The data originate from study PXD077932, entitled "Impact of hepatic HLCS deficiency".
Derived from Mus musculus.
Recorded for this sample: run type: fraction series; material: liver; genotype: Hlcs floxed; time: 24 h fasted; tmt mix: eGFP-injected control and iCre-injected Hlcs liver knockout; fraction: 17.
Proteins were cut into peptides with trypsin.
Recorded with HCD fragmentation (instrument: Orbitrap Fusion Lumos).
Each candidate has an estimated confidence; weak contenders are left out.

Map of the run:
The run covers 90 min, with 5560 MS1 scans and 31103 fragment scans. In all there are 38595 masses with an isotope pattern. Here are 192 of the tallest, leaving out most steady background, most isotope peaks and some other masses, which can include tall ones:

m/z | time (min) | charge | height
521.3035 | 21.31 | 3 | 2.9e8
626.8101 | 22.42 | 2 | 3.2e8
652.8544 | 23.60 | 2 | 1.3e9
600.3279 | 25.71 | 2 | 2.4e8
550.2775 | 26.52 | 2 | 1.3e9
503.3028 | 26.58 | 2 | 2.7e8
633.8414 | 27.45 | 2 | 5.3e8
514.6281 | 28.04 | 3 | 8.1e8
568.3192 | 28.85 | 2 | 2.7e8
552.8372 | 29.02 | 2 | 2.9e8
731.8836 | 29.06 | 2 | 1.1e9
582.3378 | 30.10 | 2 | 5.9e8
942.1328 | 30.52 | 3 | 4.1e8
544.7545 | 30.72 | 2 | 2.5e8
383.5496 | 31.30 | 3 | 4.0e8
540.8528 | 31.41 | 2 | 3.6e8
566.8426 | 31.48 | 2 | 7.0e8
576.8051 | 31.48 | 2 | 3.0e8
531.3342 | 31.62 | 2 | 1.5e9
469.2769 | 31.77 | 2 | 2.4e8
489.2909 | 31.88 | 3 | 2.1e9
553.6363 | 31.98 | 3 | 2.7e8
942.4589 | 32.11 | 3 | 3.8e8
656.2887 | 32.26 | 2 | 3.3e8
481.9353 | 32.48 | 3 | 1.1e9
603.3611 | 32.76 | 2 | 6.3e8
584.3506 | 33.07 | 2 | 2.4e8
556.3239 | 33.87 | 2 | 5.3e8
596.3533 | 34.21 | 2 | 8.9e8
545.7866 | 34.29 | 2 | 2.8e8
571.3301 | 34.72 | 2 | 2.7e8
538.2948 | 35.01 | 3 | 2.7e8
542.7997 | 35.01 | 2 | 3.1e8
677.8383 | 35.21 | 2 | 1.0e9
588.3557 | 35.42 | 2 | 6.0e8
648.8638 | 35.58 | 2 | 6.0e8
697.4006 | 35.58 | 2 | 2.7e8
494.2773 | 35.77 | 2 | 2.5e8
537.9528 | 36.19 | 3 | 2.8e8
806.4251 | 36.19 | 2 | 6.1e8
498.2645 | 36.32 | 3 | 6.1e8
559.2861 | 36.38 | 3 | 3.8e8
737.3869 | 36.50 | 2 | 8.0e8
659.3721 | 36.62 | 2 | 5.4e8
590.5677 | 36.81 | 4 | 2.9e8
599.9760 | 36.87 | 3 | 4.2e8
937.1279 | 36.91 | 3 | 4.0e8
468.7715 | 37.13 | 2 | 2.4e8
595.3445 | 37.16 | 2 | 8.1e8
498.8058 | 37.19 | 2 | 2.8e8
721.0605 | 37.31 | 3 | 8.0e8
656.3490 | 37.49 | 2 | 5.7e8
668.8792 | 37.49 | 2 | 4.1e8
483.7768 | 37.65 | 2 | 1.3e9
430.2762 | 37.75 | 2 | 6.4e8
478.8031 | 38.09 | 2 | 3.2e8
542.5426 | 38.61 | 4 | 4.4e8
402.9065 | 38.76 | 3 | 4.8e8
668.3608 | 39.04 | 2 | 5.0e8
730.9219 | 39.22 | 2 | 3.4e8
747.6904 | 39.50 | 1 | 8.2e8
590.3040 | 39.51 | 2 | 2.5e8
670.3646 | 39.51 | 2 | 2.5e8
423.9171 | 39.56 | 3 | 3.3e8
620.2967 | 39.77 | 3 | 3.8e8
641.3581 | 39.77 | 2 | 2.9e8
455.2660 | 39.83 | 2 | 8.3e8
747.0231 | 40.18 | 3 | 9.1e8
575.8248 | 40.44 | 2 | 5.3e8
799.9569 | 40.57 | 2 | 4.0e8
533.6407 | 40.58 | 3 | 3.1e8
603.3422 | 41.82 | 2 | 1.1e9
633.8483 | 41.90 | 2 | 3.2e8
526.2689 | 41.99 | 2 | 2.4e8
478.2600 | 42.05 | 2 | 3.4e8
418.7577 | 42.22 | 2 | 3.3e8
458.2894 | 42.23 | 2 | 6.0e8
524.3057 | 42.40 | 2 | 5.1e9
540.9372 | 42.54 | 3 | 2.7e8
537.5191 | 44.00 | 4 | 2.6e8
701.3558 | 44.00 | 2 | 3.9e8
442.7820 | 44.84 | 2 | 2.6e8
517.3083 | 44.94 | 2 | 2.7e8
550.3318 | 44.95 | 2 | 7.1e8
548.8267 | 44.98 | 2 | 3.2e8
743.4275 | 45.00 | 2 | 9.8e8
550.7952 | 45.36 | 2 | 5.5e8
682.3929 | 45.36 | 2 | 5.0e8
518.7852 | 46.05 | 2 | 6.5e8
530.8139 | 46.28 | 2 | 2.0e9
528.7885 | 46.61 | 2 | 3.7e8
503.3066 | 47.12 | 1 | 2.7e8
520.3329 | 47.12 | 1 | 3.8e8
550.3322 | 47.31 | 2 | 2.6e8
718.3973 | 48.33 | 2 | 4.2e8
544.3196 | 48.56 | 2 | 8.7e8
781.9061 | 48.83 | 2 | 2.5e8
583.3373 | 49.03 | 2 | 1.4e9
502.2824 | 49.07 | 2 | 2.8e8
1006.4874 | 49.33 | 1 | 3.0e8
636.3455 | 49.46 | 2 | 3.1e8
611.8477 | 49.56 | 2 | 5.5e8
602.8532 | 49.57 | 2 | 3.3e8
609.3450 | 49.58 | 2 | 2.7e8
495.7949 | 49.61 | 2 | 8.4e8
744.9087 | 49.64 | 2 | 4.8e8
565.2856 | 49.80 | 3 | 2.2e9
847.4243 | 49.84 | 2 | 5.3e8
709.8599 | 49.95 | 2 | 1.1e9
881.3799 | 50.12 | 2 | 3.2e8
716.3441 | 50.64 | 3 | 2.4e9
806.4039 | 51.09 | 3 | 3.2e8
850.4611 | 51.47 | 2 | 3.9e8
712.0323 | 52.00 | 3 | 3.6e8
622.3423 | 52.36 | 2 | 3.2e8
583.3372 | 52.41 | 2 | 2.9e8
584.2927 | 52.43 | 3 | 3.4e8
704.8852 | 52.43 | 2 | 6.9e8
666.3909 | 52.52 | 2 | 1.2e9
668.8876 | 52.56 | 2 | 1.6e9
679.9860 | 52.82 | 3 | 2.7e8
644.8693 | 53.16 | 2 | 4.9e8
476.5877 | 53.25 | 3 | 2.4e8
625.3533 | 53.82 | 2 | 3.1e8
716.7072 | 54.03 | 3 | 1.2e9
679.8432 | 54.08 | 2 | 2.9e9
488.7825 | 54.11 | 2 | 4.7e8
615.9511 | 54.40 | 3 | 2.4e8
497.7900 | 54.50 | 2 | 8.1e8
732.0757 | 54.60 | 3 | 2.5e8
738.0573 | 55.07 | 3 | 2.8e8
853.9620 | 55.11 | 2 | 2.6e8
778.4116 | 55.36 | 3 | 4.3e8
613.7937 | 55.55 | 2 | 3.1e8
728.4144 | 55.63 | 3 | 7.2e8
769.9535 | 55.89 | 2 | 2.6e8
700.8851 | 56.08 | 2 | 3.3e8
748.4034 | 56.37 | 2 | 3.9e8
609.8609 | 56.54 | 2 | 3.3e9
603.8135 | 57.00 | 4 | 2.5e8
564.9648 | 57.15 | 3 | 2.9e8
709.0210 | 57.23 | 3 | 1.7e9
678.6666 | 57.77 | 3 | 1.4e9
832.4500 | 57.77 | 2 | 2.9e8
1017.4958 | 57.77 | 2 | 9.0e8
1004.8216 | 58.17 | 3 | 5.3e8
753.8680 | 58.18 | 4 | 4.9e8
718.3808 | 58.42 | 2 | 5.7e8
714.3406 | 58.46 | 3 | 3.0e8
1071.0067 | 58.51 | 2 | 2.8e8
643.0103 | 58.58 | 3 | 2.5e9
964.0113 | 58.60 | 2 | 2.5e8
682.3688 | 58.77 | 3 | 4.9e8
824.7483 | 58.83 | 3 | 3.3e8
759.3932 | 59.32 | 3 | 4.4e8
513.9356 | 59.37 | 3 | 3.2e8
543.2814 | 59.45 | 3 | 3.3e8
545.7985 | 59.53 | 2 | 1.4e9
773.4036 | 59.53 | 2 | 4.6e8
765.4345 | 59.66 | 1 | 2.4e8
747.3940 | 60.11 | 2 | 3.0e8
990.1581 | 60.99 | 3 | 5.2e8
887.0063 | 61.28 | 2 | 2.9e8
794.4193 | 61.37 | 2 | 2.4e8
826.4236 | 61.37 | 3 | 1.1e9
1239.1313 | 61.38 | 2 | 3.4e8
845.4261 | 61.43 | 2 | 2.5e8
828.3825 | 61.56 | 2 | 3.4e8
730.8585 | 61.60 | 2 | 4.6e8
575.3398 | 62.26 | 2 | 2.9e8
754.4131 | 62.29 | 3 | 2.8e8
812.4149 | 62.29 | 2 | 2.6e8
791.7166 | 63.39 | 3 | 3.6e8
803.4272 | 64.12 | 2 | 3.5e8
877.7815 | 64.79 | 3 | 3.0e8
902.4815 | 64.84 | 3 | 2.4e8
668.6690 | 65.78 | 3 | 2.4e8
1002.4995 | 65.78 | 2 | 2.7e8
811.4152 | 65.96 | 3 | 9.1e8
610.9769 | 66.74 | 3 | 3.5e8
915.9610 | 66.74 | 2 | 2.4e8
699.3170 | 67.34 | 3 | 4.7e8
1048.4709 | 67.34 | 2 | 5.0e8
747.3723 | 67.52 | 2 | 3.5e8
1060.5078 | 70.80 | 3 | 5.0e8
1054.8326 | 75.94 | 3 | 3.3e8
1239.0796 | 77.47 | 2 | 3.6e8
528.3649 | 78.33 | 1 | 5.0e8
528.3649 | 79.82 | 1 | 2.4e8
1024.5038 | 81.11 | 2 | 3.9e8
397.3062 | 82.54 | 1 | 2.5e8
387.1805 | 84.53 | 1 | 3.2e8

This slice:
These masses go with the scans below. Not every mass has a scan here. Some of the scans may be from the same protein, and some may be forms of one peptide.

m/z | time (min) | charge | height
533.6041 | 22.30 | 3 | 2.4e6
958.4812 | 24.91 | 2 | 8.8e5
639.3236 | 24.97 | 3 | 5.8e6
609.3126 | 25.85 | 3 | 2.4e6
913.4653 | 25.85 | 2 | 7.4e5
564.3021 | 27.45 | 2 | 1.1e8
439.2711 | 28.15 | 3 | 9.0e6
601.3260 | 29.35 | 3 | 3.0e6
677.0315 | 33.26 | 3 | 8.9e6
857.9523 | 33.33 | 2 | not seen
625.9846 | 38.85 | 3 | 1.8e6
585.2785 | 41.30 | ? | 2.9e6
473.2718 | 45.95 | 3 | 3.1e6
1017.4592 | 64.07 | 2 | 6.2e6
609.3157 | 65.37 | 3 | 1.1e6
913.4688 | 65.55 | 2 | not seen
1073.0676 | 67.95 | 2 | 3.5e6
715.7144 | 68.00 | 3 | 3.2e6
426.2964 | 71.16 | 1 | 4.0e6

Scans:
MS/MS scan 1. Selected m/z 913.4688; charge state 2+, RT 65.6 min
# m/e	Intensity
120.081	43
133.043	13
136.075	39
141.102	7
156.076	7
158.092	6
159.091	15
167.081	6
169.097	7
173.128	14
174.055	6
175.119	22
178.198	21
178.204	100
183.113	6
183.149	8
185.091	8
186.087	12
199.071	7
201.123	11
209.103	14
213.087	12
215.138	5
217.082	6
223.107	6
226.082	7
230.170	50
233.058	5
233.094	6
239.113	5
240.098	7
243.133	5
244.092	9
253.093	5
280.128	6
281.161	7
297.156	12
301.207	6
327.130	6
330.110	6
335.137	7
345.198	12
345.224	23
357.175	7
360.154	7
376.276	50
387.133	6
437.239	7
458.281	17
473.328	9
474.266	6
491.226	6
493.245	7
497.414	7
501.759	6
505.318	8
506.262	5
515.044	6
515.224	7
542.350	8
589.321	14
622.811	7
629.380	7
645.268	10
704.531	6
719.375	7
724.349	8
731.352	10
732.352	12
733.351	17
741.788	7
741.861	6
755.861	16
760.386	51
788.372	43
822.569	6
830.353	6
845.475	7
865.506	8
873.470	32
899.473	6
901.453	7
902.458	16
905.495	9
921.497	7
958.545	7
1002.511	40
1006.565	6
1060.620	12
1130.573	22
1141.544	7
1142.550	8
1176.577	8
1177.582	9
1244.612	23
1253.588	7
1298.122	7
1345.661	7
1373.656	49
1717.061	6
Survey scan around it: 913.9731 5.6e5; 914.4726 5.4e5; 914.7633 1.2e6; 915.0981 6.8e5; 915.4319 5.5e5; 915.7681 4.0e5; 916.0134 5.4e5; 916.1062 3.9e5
Putative IDs:
1. (tmt)-DLMGNIEQNEHAII (very high, 99%)
Protein: Macrophage mannose receptor 1 (Mrc1, Q61830)
Ions assigned: 345.198 [b(1)], 458.281 [b(2)], 589.321 [b(3)], 760.386 [b(5)], 873.470 [b(6)], 1002.511 [b(7)], 1130.573 [b(8)], 1244.612 [b(9)], 1373.656 [b(10)], 755.861 [b(11)(2+)], 845.475 [a(6)], 1345.661 [a(10)], 357.175 [internal NIE], 230.170 [whole tag]

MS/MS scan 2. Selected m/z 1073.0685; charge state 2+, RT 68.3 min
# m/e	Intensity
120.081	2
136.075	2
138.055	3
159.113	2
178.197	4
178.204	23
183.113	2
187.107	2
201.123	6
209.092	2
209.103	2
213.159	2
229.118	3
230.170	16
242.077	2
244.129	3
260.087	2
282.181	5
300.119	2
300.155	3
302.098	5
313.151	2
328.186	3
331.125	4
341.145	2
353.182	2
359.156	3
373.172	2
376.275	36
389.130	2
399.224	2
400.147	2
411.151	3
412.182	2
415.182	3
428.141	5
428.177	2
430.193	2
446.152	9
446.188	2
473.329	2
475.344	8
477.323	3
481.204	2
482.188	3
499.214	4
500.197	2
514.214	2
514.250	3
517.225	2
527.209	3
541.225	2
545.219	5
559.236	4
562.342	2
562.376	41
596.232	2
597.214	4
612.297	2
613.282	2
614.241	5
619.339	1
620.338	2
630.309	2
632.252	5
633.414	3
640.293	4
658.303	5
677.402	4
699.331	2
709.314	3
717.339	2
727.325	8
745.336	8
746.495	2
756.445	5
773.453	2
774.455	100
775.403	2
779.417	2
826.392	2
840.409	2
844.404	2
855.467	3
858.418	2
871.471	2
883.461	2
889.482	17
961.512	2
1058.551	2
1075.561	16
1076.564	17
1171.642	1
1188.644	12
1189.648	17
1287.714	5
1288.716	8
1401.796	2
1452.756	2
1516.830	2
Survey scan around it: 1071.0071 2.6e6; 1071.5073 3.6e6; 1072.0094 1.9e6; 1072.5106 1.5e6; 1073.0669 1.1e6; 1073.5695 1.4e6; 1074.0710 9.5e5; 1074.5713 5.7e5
Putative IDs:
1. ISVGSDADLVIWDPDSVK(tmt) (very high, 99%)
Protein: Dihydropyrimidinase-related protein 2 (Dpysl2, O08553)
Ions assigned: 376.275 [y(1)], 475.344 [y(2)], 562.376 [y(3)], 677.402 [y(4)], 774.455 [y(5)], 889.482 [y(6)], 1075.561 [y(7)], 1188.644 [y(8)], 1287.714 [y(9)], 201.123 [b(2)], 630.309 [b(7)], 745.336 [b(8)], 858.418 [b(9)], 756.445 [y(5)-18], 871.471 [y(6)-18], 183.113 [b(2)-18], 282.181 [b(3)-18], 612.297 [b(7)-18], 727.325 [b(8)-18], 840.409 [b(9)-18], 717.339 [a(8)], 159.113 [internal SV-28], 187.107 [internal SV], 213.159 [internal LV], 229.118 [internal DL], 242.077 [internal GSD-18], 244.129 [internal SVG], 260.087 [internal GSD], 300.119 [internal PDS], 300.155 [internal ADL], 302.098 [internal DAD], 328.186 [internal DLV], 331.125 [internal GSDA], 359.156 [internal VGSD], 389.130 [internal SDAD], 399.224 [internal ADLV], 415.182 [internal DADL], 230.170 [whole tag], 1076.564 [y(7) 13C], 1189.648 [y(8) 13C]

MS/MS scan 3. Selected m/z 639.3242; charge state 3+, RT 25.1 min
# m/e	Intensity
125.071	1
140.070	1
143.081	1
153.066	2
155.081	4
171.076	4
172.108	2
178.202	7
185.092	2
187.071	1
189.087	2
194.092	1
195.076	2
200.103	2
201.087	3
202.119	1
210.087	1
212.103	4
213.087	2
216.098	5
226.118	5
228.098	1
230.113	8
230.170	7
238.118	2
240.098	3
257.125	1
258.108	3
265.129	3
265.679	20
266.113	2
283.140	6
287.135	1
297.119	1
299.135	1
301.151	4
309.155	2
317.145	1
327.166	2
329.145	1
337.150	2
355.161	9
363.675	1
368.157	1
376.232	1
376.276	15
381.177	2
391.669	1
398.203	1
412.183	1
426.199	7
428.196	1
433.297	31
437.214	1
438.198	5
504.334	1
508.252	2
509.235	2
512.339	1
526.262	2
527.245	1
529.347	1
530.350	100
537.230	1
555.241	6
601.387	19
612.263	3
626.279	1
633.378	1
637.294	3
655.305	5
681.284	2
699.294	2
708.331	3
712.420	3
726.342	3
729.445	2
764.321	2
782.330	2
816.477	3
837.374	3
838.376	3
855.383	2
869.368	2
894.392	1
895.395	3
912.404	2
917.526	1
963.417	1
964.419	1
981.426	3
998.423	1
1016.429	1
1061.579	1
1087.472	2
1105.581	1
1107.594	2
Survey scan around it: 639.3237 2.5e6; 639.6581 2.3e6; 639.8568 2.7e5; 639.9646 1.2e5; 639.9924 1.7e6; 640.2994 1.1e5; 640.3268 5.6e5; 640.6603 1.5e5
Putative IDs:
1. QTAPGAEAEGSTSQAPGK(tmt) (very high, 99%)
Protein: Alpha-taxilin (Txlna, Q6PAM1)
Ions assigned: 376.276 [y(1)], 433.297 [y(2)], 530.350 [y(3)], 265.679 [y(3)(2+)], 601.387 [y(4)], 729.445 [y(5)], 816.477 [y(6)], 917.526 [y(7)], 1061.579 [y(9)], 230.113 [b(2)], 301.151 [b(3)], 398.203 [b(4)], 526.262 [b(6)], 655.305 [b(7)], 726.342 [b(8)], 855.383 [b(9)], 912.404 [b(10)], 512.339 [y(3)-18], 712.420 [y(5)-17], 212.103 [b(2)-18], 213.087 [b(2)-17], 283.140 [b(3)-18], 381.177 [b(4)-17], 437.214 [b(5)-18], 438.198 [b(5)-17], 508.252 [b(6)-18], 509.235 [b(6)-17], 637.294 [b(7)-18], 708.331 [b(8)-18], 837.374 [b(9)-18], 894.392 [b(10)-18], 981.426 [b(11)-18], 202.119 [a(2)], 155.081 [internal PG], 171.076 [internal ST-18], 172.108 [internal QA-28], 187.071 [internal EG], 189.087 [internal ST], 200.103 [internal QA], 201.087 [internal AE], 216.098 [internal SQ], 226.118 [internal APG], 240.098 [internal GAE-18], 258.108 [internal GAE], 287.135 [internal SQA], 299.135 [internal TSQ-18], 317.145 [internal TSQ], 327.166 [internal TAPG], 329.145 [internal GAEA], 355.161 [internal PGAE], 426.199 [internal PGAEA], 555.241 [internal PGAEAE], 230.170 [whole tag], 838.376 [b(9)-18 13C]

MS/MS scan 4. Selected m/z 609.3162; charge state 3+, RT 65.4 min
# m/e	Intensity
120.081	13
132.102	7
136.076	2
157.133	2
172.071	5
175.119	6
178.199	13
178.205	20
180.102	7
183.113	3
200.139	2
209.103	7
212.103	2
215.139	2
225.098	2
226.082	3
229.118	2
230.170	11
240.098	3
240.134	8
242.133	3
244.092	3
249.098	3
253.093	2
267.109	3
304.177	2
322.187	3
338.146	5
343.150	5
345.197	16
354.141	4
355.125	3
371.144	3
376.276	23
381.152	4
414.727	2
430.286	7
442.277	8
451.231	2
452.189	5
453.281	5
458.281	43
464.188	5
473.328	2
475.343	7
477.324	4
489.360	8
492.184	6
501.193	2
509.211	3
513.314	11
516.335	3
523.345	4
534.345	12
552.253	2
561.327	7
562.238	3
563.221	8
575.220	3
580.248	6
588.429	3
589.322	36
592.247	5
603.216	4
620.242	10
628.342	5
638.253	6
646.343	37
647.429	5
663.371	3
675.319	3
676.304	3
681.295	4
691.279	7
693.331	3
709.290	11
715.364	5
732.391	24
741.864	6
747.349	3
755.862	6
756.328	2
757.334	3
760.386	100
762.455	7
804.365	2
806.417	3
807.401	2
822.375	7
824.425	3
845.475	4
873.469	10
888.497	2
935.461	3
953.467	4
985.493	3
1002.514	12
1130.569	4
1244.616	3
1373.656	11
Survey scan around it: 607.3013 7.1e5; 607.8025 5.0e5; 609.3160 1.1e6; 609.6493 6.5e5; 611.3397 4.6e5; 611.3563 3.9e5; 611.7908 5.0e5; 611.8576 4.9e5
The same neutral mass as scan 1, at another charge and at about the same time. Recurring here: scan 1's b(3), b(5), b(6), b(7), b(8), b(9), b(10) and b(11)(2+).
Putative IDs:
1. (tmt)-DLMGNIEQNEHAII (very high, 99%)
Protein: Macrophage mannose receptor 1 (Mrc1, Q61830)
Ions assigned: 132.102 [y(1)], 453.281 [y(4)], 824.425 [y(7)], 953.467 [y(8)], 345.197 [b(1)], 458.281 [b(2)], 589.322 [b(3)], 646.343 [b(4)], 760.386 [b(5)], 873.469 [b(6)], 1002.514 [b(7)], 1130.569 [b(8)], 1244.616 [b(9)], 1373.656 [b(10)], 755.862 [b(11)(2+)], 806.417 [y(7)-18], 807.401 [y(7)-17], 935.461 [y(8)-18], 985.493 [b(7)-17], 747.349 [b(11)-17(2+)], 430.286 [a(2)], 561.327 [a(3)], 732.391 [a(5)], 845.475 [a(6)], 172.071 [internal GN], 209.103 [internal HA], 226.082 [internal NE-18], 244.092 [internal NE], 249.098 [internal EH-18], 267.109 [internal EH], 322.187 [internal HAI], 338.146 [internal EHA], 381.152 [internal NEH], 451.231 [internal EHAI], 452.189 [internal NEHA], 501.193 [internal EQNE], 509.211 [internal QNEH], 230.170 [whole tag]

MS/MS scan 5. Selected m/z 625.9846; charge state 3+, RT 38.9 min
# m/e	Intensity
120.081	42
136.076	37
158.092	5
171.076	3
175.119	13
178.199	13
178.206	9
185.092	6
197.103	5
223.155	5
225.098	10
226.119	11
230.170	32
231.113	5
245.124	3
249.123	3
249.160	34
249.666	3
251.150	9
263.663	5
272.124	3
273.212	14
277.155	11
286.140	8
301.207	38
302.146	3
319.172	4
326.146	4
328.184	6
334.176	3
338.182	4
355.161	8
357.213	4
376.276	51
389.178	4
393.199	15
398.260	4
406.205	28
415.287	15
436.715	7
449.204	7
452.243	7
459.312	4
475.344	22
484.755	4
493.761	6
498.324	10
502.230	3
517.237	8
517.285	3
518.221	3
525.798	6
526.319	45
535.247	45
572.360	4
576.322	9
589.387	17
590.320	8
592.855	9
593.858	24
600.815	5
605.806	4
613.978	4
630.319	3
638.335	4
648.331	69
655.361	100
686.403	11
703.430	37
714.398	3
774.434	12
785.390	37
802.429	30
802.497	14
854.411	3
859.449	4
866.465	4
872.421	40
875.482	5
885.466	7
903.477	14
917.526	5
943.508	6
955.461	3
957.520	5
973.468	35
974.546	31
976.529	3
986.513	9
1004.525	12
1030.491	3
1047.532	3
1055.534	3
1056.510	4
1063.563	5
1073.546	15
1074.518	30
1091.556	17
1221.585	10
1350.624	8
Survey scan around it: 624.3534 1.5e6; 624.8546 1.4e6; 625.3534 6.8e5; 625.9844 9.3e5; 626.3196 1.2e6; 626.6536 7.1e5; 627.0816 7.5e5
Putative IDs:
1. (tmt)-APQEFTTSHLESGSR (very high, 99%)
Protein: ADP-dependent glucokinase (Adpgk, Q8VDL4)
Ions assigned: 175.119 [y(1)], 319.172 [y(3)], 406.205 [y(4)], 535.247 [y(5)], 648.331 [y(6)], 785.390 [y(7)], 393.199 [y(7)(2+)], 872.421 [y(8)], 436.715 [y(8)(2+)], 973.468 [y(9)], 1074.518 [y(10)], 1221.585 [y(11)], 1350.624 [y(12)], 301.207 [b(1)], 398.260 [b(2)], 526.319 [b(3)], 655.361 [b(4)], 802.429 [b(5)], 903.477 [b(6)], 1004.525 [b(7)], 1091.556 [b(8)], 158.092 [y(1)-17], 245.124 [y(2)-17], 302.146 [y(3)-17], 389.178 [y(4)-17], 517.237 [y(5)-18], 518.221 [y(5)-17], 630.319 [y(6)-18], 854.411 [y(8)-18], 955.461 [y(9)-18], 1056.510 [y(10)-18], 638.335 [b(4)-17], 885.466 [b(6)-18], 986.513 [b(7)-18], 1073.546 [b(8)-18], 605.806 [b(9)-18(2+)], 273.212 [a(1)], 498.324 [a(3)], 774.434 [a(5)], 875.482 [a(6)], 976.529 [a(7)], 1063.563 [a(8)], 197.103 [internal SH-28], 223.155 [internal HL-28], 225.098 [internal SH], 226.119 [internal PQ], 231.113 [internal FT-18], 249.123 [internal FT], 251.150 [internal HL], 326.146 [internal TSH], 338.182 [internal SHL], 355.161 [internal PQE], 502.230 [internal PQEF], 120.081 [immonium F], 230.170 [whole tag]

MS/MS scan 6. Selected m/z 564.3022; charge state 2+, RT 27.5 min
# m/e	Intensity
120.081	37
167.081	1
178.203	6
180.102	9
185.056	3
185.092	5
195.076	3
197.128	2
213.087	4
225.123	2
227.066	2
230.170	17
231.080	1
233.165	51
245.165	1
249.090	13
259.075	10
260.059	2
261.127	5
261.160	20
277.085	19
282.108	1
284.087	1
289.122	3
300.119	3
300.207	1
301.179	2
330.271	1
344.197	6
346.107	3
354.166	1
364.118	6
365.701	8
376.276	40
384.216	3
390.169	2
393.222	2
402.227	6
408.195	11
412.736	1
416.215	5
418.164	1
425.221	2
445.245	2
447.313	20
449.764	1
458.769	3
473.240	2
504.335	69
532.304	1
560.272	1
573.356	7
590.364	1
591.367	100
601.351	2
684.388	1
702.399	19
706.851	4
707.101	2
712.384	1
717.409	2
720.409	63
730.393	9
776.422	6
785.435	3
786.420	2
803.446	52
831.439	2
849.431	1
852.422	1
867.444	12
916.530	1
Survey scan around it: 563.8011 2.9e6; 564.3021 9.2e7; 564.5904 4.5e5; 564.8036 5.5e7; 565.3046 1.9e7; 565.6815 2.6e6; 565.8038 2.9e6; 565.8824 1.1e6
Putative IDs:
1. FIM(ox)ESGAK(tmt) (very high, 99%)
Protein: Small ribosomal subunit protein uS3 (Rps3, P62908)
Ions assigned: 376.276 [y(1)], 447.313 [y(2)], 504.335 [y(3)], 591.367 [y(4)], 720.409 [y(5)], 867.444 [y(6)], 261.160 [b(2)], 408.195 [b(3)], 573.356 [y(4)-18], 702.399 [y(5)-18], 803.446 [y(6)-64], 849.431 [y(6)-18], 425.221 [y(6)-18(2+)], 916.530 [y(7)-64], 344.197 [b(3)-64], 473.240 [b(4)-64], 560.272 [b(5)-64], 233.165 [a(2)], 532.304 [precursor-64(2+)], 249.090 [internal M(ox)E-28], 259.075 [internal M(ox)E-18], 261.127 [internal IM(ox)], 277.085 [internal M(ox)E], 346.107 [internal M(ox)ES-18], 364.118 [internal M(ox)ES], 390.169 [internal IM(ox)E], 120.081 [immonium F], 230.170 [whole tag]

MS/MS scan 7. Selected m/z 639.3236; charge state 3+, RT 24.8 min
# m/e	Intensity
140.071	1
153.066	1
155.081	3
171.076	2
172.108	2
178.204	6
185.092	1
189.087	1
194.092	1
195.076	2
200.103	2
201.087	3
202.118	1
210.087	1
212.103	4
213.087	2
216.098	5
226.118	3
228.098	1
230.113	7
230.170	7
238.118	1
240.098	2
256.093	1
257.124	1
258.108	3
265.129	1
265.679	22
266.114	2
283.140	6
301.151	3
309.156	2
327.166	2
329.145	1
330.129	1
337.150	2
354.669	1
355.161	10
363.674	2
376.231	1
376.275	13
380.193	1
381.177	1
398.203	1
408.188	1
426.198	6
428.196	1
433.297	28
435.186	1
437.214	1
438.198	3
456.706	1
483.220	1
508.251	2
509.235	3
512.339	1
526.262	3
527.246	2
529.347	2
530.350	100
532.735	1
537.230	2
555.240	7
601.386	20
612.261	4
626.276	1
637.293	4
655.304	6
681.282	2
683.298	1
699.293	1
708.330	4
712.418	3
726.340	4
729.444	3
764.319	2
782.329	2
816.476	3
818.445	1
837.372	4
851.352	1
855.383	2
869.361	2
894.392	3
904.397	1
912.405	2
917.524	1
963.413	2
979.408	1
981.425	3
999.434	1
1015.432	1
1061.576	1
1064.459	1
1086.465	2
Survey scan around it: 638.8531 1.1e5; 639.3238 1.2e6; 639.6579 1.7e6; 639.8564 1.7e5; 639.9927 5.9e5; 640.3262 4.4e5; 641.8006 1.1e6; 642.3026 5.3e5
Same precursor as scan 3 and at about the same time. Recurring here: scan 3's y(2), y(3), y(3)(2+), y(4), y(5), y(6), y(7) and y(9).
Putative IDs:
1. QTAPGAEAEGSTSQAPGK(tmt) (very high, 99%)
Protein: Alpha-taxilin (Txlna, Q6PAM1)
Ions assigned: 376.275 [y(1)], 433.297 [y(2)], 530.350 [y(3)], 265.679 [y(3)(2+)], 601.386 [y(4)], 729.444 [y(5)], 816.476 [y(6)], 917.524 [y(7)], 1061.576 [y(9)], 230.113 [b(2)], 301.151 [b(3)], 398.203 [b(4)], 526.262 [b(6)], 655.304 [b(7)], 726.340 [b(8)], 855.383 [b(9)], 912.405 [b(10)], 999.434 [b(11)], 512.339 [y(3)-18], 712.418 [y(5)-17], 212.103 [b(2)-18], 213.087 [b(2)-17], 283.140 [b(3)-18], 380.193 [b(4)-18], 381.177 [b(4)-17], 437.214 [b(5)-18], 438.198 [b(5)-17], 508.251 [b(6)-18], 509.235 [b(6)-17], 637.293 [b(7)-18], 708.330 [b(8)-18], 837.372 [b(9)-18], 894.392 [b(10)-18], 981.425 [b(11)-18], 202.118 [a(2)], 155.081 [internal PG], 171.076 [internal ST-18], 172.108 [internal QA-28], 189.087 [internal ST], 200.103 [internal QA], 201.087 [internal AE], 216.098 [internal SQ], 226.118 [internal APG], 240.098 [internal GAE-18], 258.108 [internal GAE], 327.166 [internal TAPG], 329.145 [internal GAEA], 330.129 [internal EAE], 355.161 [internal PGAE], 426.198 [internal PGAEA], 555.240 [internal PGAEAE], 230.170 [whole tag]

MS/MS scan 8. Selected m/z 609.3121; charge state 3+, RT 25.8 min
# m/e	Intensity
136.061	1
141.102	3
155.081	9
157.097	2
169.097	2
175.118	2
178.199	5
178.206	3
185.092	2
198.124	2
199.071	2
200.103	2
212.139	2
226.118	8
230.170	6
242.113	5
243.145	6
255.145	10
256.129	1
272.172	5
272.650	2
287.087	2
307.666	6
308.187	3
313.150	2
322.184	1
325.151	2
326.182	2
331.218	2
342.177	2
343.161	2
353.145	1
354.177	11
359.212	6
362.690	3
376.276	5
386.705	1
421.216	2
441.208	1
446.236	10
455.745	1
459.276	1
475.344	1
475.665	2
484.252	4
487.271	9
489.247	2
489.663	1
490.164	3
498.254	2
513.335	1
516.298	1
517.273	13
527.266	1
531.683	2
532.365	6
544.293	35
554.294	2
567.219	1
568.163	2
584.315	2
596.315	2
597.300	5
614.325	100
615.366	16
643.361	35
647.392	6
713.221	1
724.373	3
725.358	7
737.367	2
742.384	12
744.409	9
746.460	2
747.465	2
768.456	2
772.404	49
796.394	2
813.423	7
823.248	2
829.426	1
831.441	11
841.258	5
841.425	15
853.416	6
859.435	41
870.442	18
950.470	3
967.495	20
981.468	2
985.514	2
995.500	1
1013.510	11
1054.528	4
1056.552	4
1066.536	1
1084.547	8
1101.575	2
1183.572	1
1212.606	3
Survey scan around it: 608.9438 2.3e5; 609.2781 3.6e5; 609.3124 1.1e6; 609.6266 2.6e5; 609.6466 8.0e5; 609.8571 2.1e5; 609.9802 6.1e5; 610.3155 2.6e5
Putative IDs:
1. (tmt)-EQGVESPGAQPASSPR (very high, 99%)
Protein: Alpha-taxilin (Txlna, Q6PAM1)
Ions assigned: 175.118 [y(1)], 272.172 [y(2)], 446.236 [y(4)], 517.273 [y(5)], 614.325 [y(6)], 307.666 [y(6)(2+)], 742.384 [y(7)], 813.423 [y(8)], 870.442 [y(9)], 967.495 [y(10)], 484.252 [y(10)(2+)], 1054.528 [y(11)], 1183.572 [y(12)], 359.212 [b(1)], 487.271 [b(2)], 544.293 [b(3)], 643.361 [b(4)], 772.404 [b(5)], 859.435 [b(6)], 1013.510 [b(8)], 1084.547 [b(9)], 1212.606 [b(10)], 255.145 [y(2)-17], 342.177 [y(3)-17], 596.315 [y(6)-18], 597.300 [y(6)-17], 724.373 [y(7)-18], 725.358 [y(7)-17], 362.690 [y(7)-18(2+)], 796.394 [y(8)-17], 853.416 [y(9)-17], 950.470 [y(10)-17], 527.266 [b(3)-17], 841.425 [b(6)-18], 995.500 [b(8)-18], 1066.536 [b(9)-18], 331.218 [a(1)], 459.276 [a(2)], 516.298 [a(3)], 615.366 [a(4)], 744.409 [a(5)], 831.441 [a(6)], 985.514 [a(8)], 1056.552 [a(9)], 141.102 [internal PA-28], 155.081 [internal PG], 157.097 [internal GV], 169.097 [internal PA], 185.092 [internal SP], 198.124 [internal QP-28], 200.103 [internal AQ], 226.118 [internal QP], 242.113 [internal SPG], 256.129 [internal PAS], 313.150 [internal SPGA], 343.161 [internal PASS], 354.177 [internal PGAQ], 230.170 [whole tag]

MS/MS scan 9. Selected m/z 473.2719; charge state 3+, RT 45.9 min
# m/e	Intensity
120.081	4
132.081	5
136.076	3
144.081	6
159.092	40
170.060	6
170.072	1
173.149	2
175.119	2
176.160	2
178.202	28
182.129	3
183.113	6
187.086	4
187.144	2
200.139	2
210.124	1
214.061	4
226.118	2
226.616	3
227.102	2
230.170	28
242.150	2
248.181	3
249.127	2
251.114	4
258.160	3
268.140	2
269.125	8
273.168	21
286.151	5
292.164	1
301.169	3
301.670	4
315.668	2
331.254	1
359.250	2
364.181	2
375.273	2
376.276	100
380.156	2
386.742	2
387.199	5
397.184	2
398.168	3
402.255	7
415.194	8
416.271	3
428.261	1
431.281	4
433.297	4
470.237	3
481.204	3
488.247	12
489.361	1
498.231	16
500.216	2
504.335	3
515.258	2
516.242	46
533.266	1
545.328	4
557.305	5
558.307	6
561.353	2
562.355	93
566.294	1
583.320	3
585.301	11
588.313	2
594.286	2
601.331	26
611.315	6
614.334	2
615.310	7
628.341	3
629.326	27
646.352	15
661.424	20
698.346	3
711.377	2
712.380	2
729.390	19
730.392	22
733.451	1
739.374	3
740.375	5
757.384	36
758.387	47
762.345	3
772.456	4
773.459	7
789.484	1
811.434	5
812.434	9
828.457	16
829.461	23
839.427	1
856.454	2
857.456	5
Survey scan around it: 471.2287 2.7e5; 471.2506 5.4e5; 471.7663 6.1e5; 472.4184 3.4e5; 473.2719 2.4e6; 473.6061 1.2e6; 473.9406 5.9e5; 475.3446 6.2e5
Putative IDs:
1. ERETLQVWK(tmt) (very high, 99%)
Protein: N-acylglucosamine 2-epimerase (Renbp, A0A8Z1SL50)
Ions assigned: 376.276 [y(1)], 562.355 [y(2)], 661.424 [y(3)], 789.484 [y(4)], 286.151 [b(2)], 415.194 [b(3)], 516.242 [b(4)], 629.326 [b(5)], 757.384 [b(6)], 856.454 [b(7)], 359.250 [y(1)-17], 545.328 [y(2)-17], 273.168 [y(2)-17(2+)], 772.456 [y(4)-17], 268.140 [b(2)-18], 269.125 [b(2)-17], 397.184 [b(3)-18], 398.168 [b(3)-17], 498.231 [b(4)-18], 611.315 [b(5)-18], 739.374 [b(6)-18], 839.427 [b(7)-17], 387.199 [a(3)], 488.247 [a(4)], 601.331 [a(5)], 729.390 [a(6)], 828.457 [a(7)], 242.150 [internal LQ], 159.092 [immonium W], 230.170 [whole tag]

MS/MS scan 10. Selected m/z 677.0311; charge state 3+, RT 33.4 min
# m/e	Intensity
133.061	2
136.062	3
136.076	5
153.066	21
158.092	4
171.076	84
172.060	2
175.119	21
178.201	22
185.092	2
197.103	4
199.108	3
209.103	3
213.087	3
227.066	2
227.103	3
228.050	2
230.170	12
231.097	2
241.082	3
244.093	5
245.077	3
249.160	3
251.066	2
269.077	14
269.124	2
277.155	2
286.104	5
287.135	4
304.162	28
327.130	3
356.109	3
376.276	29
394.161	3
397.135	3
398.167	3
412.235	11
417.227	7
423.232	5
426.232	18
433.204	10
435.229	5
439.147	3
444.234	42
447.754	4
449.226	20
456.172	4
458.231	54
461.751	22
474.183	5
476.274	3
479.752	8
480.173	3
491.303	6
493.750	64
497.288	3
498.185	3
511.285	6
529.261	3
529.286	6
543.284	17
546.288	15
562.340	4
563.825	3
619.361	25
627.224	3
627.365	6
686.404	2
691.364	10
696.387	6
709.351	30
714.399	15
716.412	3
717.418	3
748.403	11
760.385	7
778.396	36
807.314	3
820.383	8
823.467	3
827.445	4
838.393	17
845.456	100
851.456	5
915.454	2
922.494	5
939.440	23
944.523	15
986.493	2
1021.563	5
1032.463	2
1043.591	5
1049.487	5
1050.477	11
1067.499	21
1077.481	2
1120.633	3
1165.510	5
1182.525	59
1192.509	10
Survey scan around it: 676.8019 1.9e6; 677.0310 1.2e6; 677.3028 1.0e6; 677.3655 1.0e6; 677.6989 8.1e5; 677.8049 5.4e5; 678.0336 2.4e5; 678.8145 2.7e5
Putative IDs:
1. (tmt)-M(ox)VSQSHAVVPEGADK(tmt) (very high, 99%)
Protein: Macrophage mannose receptor 1 (Mrc1, Q61830)
Ions assigned: 376.276 [y(1)], 491.303 [y(2)], 562.340 [y(3)], 619.361 [y(4)], 748.403 [y(5)], 845.456 [y(6)], 423.232 [y(6)(2+)], 944.523 [y(7)], 1043.591 [y(8)], 476.274 [b(2)], 691.364 [b(4)], 778.396 [b(5)], 915.454 [b(6)], 458.231 [b(6)(2+)], 986.493 [b(7)], 493.750 [b(7)(2+)], 543.284 [b(8)(2+)], 827.445 [y(6)-18], 627.365 [b(4)-64], 714.399 [b(5)-64], 760.385 [b(5)-18], 851.456 [b(6)-64], 449.226 [b(6)-18(2+)], 922.494 [b(7)-64], 1021.563 [b(8)-64], 1120.633 [b(9)-64], 244.093 [internal GAD], 230.170 [whole tag]

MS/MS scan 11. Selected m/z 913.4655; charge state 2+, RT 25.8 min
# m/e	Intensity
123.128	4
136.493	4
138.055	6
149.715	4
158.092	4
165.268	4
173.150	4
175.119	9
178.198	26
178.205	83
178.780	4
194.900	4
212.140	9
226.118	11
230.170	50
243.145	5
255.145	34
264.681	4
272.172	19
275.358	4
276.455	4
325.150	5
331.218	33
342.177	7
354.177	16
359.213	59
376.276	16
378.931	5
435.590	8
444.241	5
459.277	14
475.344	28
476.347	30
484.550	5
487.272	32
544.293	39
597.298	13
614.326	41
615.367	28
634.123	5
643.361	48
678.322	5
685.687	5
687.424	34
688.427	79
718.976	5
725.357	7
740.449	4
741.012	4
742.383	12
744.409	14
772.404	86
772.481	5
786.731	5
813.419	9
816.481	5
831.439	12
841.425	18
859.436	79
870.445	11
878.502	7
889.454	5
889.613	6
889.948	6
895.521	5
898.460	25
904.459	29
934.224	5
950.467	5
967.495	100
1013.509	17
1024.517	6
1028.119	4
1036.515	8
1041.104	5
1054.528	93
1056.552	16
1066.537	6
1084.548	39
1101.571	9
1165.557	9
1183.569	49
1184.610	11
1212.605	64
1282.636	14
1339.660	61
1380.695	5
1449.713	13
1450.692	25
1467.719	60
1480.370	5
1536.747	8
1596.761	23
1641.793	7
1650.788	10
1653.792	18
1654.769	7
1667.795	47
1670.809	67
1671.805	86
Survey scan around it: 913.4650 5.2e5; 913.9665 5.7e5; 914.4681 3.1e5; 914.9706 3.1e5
Same neutral mass as scan 8, in a different charge state and at about the same time. Recurring here: scan 8's y(2), y(6), y(7), y(8), y(9), y(10), y(11) and y(12).
Putative IDs:
1. (tmt)-EQGVESPGAQPASSPR (very high, 99%)
Protein: Alpha-taxilin (Txlna, Q6PAM1)
Ions assigned: 175.119 [y(1)], 272.172 [y(2)], 614.326 [y(6)], 742.383 [y(7)], 813.419 [y(8)], 870.445 [y(9)], 967.495 [y(10)], 1054.528 [y(11)], 1183.569 [y(12)], 1282.636 [y(13)], 1339.660 [y(14)], 359.213 [b(1)], 487.272 [b(2)], 544.293 [b(3)], 643.361 [b(4)], 772.404 [b(5)], 859.436 [b(6)], 1013.509 [b(8)], 1084.548 [b(9)], 1212.605 [b(10)], 1380.695 [b(12)], 1467.719 [b(13)], 158.092 [y(1)-17], 255.145 [y(2)-17], 342.177 [y(3)-17], 597.298 [y(6)-17], 725.357 [y(7)-17], 950.467 [y(10)-17], 1036.515 [y(11)-18], 1165.557 [y(12)-18], 841.425 [b(6)-18], 1066.537 [b(9)-18], 1449.713 [b(13)-18], 1450.692 [b(13)-17], 1536.747 [b(14)-18], 331.218 [a(1)], 459.277 [a(2)], 615.367 [a(4)], 744.409 [a(5)], 831.439 [a(6)], 1056.552 [a(9)], 1184.610 [a(10)], 904.459 [precursor-18(2+)], 226.118 [internal QP], 354.177 [internal PGAQ], 230.170 [whole tag]

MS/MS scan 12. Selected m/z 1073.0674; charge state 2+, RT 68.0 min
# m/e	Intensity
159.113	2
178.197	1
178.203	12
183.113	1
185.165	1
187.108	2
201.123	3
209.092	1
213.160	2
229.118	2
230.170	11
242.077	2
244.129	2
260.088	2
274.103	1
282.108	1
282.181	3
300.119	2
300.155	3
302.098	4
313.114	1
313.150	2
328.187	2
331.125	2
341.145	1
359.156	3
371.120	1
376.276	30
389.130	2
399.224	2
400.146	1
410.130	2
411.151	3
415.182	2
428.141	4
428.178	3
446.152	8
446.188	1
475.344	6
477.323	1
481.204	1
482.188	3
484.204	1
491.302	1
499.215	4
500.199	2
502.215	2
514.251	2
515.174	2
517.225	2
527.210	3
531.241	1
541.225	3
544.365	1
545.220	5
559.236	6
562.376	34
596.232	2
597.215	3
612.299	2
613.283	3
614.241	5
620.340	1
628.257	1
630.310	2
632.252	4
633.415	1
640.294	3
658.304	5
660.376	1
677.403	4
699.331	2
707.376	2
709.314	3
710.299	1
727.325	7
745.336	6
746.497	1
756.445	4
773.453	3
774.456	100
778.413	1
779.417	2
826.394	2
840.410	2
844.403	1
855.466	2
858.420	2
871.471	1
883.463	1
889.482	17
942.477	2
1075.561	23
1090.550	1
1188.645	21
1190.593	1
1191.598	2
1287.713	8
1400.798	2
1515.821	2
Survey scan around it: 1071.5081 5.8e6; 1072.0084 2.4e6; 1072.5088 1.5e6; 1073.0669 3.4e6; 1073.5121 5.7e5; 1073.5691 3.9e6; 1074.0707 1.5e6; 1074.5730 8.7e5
Same precursor as scan 2 and at about the same time. Recurring here: that scan's y(2), y(3), y(4), y(5), y(6), y(7), y(8) and y(9).
Putative IDs:
1. ISVGSDADLVIWDPDSVK(tmt) (very high, 99%)
Protein: Dihydropyrimidinase-related protein 2 (Dpysl2, O08553)
Ions assigned: 376.276 [y(1)], 475.344 [y(2)], 562.376 [y(3)], 677.403 [y(4)], 774.456 [y(5)], 889.482 [y(6)], 1075.561 [y(7)], 1188.645 [y(8)], 1287.713 [y(9)], 1400.798 [y(10)], 1515.821 [y(11)], 201.123 [b(2)], 630.310 [b(7)], 745.336 [b(8)], 858.420 [b(9)], 544.365 [y(3)-18], 660.376 [y(4)-17], 756.445 [y(5)-18], 871.471 [y(6)-18], 183.113 [b(2)-18], 282.181 [b(3)-18], 612.299 [b(7)-18], 727.325 [b(8)-18], 840.410 [b(9)-18], 159.113 [internal SV-28], 185.165 [internal LV-28], 187.108 [internal SV], 213.160 [internal LV], 229.118 [internal DL], 242.077 [internal GSD-18], 244.129 [internal SVG], 260.088 [internal GSD], 274.103 [internal SDA], 282.108 [internal PDS-18], 300.119 [internal PDS], 300.155 [internal ADL], 302.098 [internal DAD], 328.187 [internal DLV], 331.125 [internal GSDA], 359.156 [internal VGSD], 389.130 [internal SDAD], 399.224 [internal ADLV], 415.182 [internal DADL], 230.170 [whole tag]

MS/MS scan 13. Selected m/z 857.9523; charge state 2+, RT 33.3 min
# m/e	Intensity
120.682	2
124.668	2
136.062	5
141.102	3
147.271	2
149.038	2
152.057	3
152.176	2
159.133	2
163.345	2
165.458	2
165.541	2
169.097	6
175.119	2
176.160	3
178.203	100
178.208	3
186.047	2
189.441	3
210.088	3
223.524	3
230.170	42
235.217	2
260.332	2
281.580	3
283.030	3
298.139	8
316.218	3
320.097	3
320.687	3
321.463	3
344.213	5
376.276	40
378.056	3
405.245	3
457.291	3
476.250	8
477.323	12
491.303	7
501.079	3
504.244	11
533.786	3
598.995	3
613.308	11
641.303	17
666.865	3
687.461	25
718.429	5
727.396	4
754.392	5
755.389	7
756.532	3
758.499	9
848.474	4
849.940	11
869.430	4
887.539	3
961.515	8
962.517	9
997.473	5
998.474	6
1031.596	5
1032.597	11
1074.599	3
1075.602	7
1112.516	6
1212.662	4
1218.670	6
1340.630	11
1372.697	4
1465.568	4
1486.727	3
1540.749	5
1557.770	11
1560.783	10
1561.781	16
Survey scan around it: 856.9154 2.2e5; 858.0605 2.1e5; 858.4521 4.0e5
Putative IDs:
1. (tmt)-NC(cam)HLNENIDK(tmt) (very high, 99%)
Protein: Isopentenyl-diphosphate Delta-isomerase 1 (Idi1, P58044)
Ions assigned: 376.276 [y(1)], 491.303 [y(2)], 718.429 [y(4)], 961.515 [y(6)], 1074.599 [y(7)], 344.213 [b(1)], 504.244 [b(2)], 641.303 [b(3)], 754.392 [b(4)], 997.473 [b(6)], 316.218 [a(1)], 476.250 [a(2)], 613.308 [a(3)], 230.170 [whole tag], 998.474 [b(6) 13C]

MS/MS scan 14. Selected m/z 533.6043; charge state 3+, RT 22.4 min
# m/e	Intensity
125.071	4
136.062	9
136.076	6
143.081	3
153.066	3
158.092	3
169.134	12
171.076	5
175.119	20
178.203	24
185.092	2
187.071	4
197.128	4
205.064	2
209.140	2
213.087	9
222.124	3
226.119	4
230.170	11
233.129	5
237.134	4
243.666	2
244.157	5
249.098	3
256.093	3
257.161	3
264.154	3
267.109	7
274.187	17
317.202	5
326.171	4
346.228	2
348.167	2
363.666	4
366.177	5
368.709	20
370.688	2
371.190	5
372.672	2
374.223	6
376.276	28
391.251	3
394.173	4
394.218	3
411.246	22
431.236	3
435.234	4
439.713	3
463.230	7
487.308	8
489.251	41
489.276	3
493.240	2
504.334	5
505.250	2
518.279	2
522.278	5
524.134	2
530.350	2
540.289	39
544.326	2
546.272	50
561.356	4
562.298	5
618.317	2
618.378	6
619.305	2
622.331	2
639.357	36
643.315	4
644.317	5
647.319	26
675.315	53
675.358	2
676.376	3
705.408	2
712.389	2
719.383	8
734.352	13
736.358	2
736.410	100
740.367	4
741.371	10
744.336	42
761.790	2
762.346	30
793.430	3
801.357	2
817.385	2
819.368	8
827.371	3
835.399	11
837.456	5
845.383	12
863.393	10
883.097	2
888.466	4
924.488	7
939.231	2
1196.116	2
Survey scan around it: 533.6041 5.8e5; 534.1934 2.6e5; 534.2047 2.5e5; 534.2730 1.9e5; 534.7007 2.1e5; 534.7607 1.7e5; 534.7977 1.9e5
Putative IDs:
1. (tmt)-SGDGESTPVEHVR (very high, 99%)
Protein: Cytoplasmic FMR1-interacting protein 1 (Cyfip1, Q7TMB8)
Ions assigned: 175.119 [y(1)], 274.187 [y(2)], 411.246 [y(3)], 540.289 [y(4)], 639.357 [y(5)], 736.410 [y(6)], 368.709 [y(6)(2+)], 837.456 [y(7)], 924.488 [y(8)], 317.202 [b(1)], 374.223 [b(2)], 489.251 [b(3)], 546.272 [b(4)], 675.315 [b(5)], 762.346 [b(6)], 863.393 [b(7)], 158.092 [y(1)-17], 257.161 [y(2)-17], 394.218 [y(3)-17], 522.278 [y(4)-18], 622.331 [y(5)-17], 719.383 [y(6)-17], 744.336 [b(6)-18], 845.383 [b(7)-18], 346.228 [a(2)], 518.279 [a(4)], 647.319 [a(5)], 734.352 [a(6)], 835.399 [a(7)], 169.134 [internal PV-28], 187.071 [internal GE], 197.128 [internal PV], 209.140 [internal HV-28], 237.134 [internal HV], 249.098 [internal EH-18], 267.109 [internal EH], 326.171 [internal PVE], 348.167 [internal VEH-18], 366.177 [internal VEH], 463.230 [internal PVEH], 562.298 [internal PVEHV], 230.170 [whole tag]

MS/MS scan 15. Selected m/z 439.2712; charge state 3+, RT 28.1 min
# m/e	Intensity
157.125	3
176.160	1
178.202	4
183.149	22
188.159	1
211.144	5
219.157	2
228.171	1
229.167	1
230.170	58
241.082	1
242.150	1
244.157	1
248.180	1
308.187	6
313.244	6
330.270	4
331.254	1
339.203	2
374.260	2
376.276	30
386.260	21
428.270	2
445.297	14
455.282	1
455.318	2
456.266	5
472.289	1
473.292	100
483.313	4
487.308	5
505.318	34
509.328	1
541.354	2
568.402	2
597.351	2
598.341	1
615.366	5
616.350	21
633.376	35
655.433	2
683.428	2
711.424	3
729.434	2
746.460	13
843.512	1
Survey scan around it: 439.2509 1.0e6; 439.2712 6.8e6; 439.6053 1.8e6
Putative IDs:
1. DK(tmt)PLQEK(tmt) (very high, 99%)
Protein: Lanosterol 14-alpha demethylase (Cyp51a1, Q8K0C4)
Ions assigned: 376.276 [y(1)], 505.318 [y(2)], 633.376 [y(3)], 746.460 [y(4)], 843.512 [y(5)], 473.292 [b(2)], 683.428 [b(4)], 487.308 [y(2)-18], 244.157 [y(2)-18(2+)], 615.366 [y(3)-18], 616.350 [y(3)-17], 308.187 [y(3)-18(2+)], 729.434 [y(4)-17], 455.282 [b(2)-18], 456.266 [b(2)-17], 445.297 [a(2)], 655.433 [a(4)], 183.149 [internal PL-28], 211.144 [internal PL], 242.150 [internal LQ], 339.203 [internal PLQ], 455.318 [internal K(tmt)P], 568.402 [internal K(tmt)PL], 230.170 [whole tag]

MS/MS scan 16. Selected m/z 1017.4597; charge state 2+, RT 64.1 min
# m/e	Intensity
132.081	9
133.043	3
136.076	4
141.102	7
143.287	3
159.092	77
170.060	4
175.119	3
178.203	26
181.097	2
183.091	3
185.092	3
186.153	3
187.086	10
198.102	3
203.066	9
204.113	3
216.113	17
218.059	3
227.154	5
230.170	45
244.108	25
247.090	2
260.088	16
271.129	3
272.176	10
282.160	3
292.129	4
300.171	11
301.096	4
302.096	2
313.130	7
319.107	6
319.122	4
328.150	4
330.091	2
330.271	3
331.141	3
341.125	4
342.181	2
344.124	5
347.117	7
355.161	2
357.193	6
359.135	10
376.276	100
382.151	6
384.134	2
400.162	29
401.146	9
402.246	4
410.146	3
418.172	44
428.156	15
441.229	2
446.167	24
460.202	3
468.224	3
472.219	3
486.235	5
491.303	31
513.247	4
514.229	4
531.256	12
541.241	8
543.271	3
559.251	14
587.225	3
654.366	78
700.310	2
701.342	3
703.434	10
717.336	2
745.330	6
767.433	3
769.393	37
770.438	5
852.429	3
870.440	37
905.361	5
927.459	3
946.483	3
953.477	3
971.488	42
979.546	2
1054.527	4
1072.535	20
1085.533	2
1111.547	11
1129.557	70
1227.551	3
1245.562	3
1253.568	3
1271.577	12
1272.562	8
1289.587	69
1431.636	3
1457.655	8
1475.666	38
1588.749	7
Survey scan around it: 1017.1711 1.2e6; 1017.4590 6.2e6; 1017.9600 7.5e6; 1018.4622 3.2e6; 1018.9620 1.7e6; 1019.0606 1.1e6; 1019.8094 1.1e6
Putative IDs:
1. SDGWLWC(cam)GTTTDYDK(tmt) (very high, 99%)
Protein: Macrophage mannose receptor 1 (Mrc1, Q61830)
Ions assigned: 376.276 [y(1)], 491.303 [y(2)], 654.366 [y(3)], 769.393 [y(4)], 870.440 [y(5)], 971.488 [y(6)], 1072.535 [y(7)], 1129.557 [y(8)], 1289.587 [y(9)], 1475.666 [y(10)], 1588.749 [y(11)], 203.066 [b(2)], 260.088 [b(3)], 446.167 [b(4)], 559.251 [b(5)], 745.330 [b(6)], 905.361 [b(7)], 852.429 [y(5)-18], 953.477 [y(6)-18], 1054.527 [y(7)-18], 1111.547 [y(8)-18], 1271.577 [y(9)-18], 1272.562 [y(9)-17], 1457.655 [y(10)-18], 428.156 [b(4)-18], 541.241 [b(5)-18], 418.172 [a(4)], 531.256 [a(5)], 717.336 [a(6)], 216.113 [internal GW-28], 218.059 [internal C(cam)G], 244.108 [internal GW], 272.176 [internal WL-28], 300.171 [internal WL], 301.096 [internal C(cam)GT-18], 319.107 [internal C(cam)GT], 319.122 [internal WC(cam)-28], 347.117 [internal WC(cam)], 357.193 [internal GWL], 359.135 [internal DGW], 460.202 [internal LWC(cam)], 472.219 [internal DGWL], 543.271 [internal GWLW], 133.043 [immonium C(cam)], 136.076 [immonium Y], 159.092 [immonium W], 230.170 [whole tag]

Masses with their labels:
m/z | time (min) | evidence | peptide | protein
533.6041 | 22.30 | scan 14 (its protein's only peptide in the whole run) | (tmt)-SGDGESTPVEHVR | Cyfip1 (rests on one peptide)
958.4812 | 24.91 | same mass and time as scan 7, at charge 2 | QTAPGAEAEGSTSQAPGK(tmt) | Txlna
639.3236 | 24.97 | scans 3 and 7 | QTAPGAEAEGSTSQAPGK(tmt) | Txlna
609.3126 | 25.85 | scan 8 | (tmt)-EQGVESPGAQPASSPR | Txlna
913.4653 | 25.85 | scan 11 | (tmt)-EQGVESPGAQPASSPR | Txlna
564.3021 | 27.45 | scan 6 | FIM(ox)ESGAK(tmt) | Rps3
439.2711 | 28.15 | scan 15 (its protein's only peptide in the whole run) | DK(tmt)PLQEK(tmt) | Cyp51a1 (rests on one peptide)
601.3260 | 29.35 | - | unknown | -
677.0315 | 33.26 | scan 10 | (tmt)-M(ox)VSQSHAVVPEGADK(tmt) | Mrc1
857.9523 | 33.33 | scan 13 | (tmt)-NC(cam)HLNENIDK(tmt) | Idi1
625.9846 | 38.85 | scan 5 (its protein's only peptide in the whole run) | (tmt)-APQEFTTSHLESGSR | Adpgk (rests on one peptide)
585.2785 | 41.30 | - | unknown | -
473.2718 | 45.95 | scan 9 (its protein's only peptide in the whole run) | ERETLQVWK(tmt) | Renbp (rests on one peptide)
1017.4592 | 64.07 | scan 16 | SDGWLWC(cam)GTTTDYDK(tmt) | Mrc1
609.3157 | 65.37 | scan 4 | (tmt)-DLMGNIEQNEHAII | Mrc1
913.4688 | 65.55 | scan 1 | (tmt)-DLMGNIEQNEHAII | Mrc1
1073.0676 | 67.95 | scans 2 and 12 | ISVGSDADLVIWDPDSVK(tmt) | Dpysl2
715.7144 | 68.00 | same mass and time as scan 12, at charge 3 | ISVGSDADLVIWDPDSVK(tmt) | Dpysl2
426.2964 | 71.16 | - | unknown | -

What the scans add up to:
- Scans 1, 4, 10 and 16: 3 peptides of Macrophage mannose receptor 1 (Mrc1, Q61830). These scans cover residues 188-202, 488-502 and 1443-1456 of its 1456 residues.
- Scans 3, 7, 8 and 11: 2 peptides of Alpha-taxilin (Txlna, Q6PAM1). These scans cover residues 36-53 and 510-525 of its 554 residues.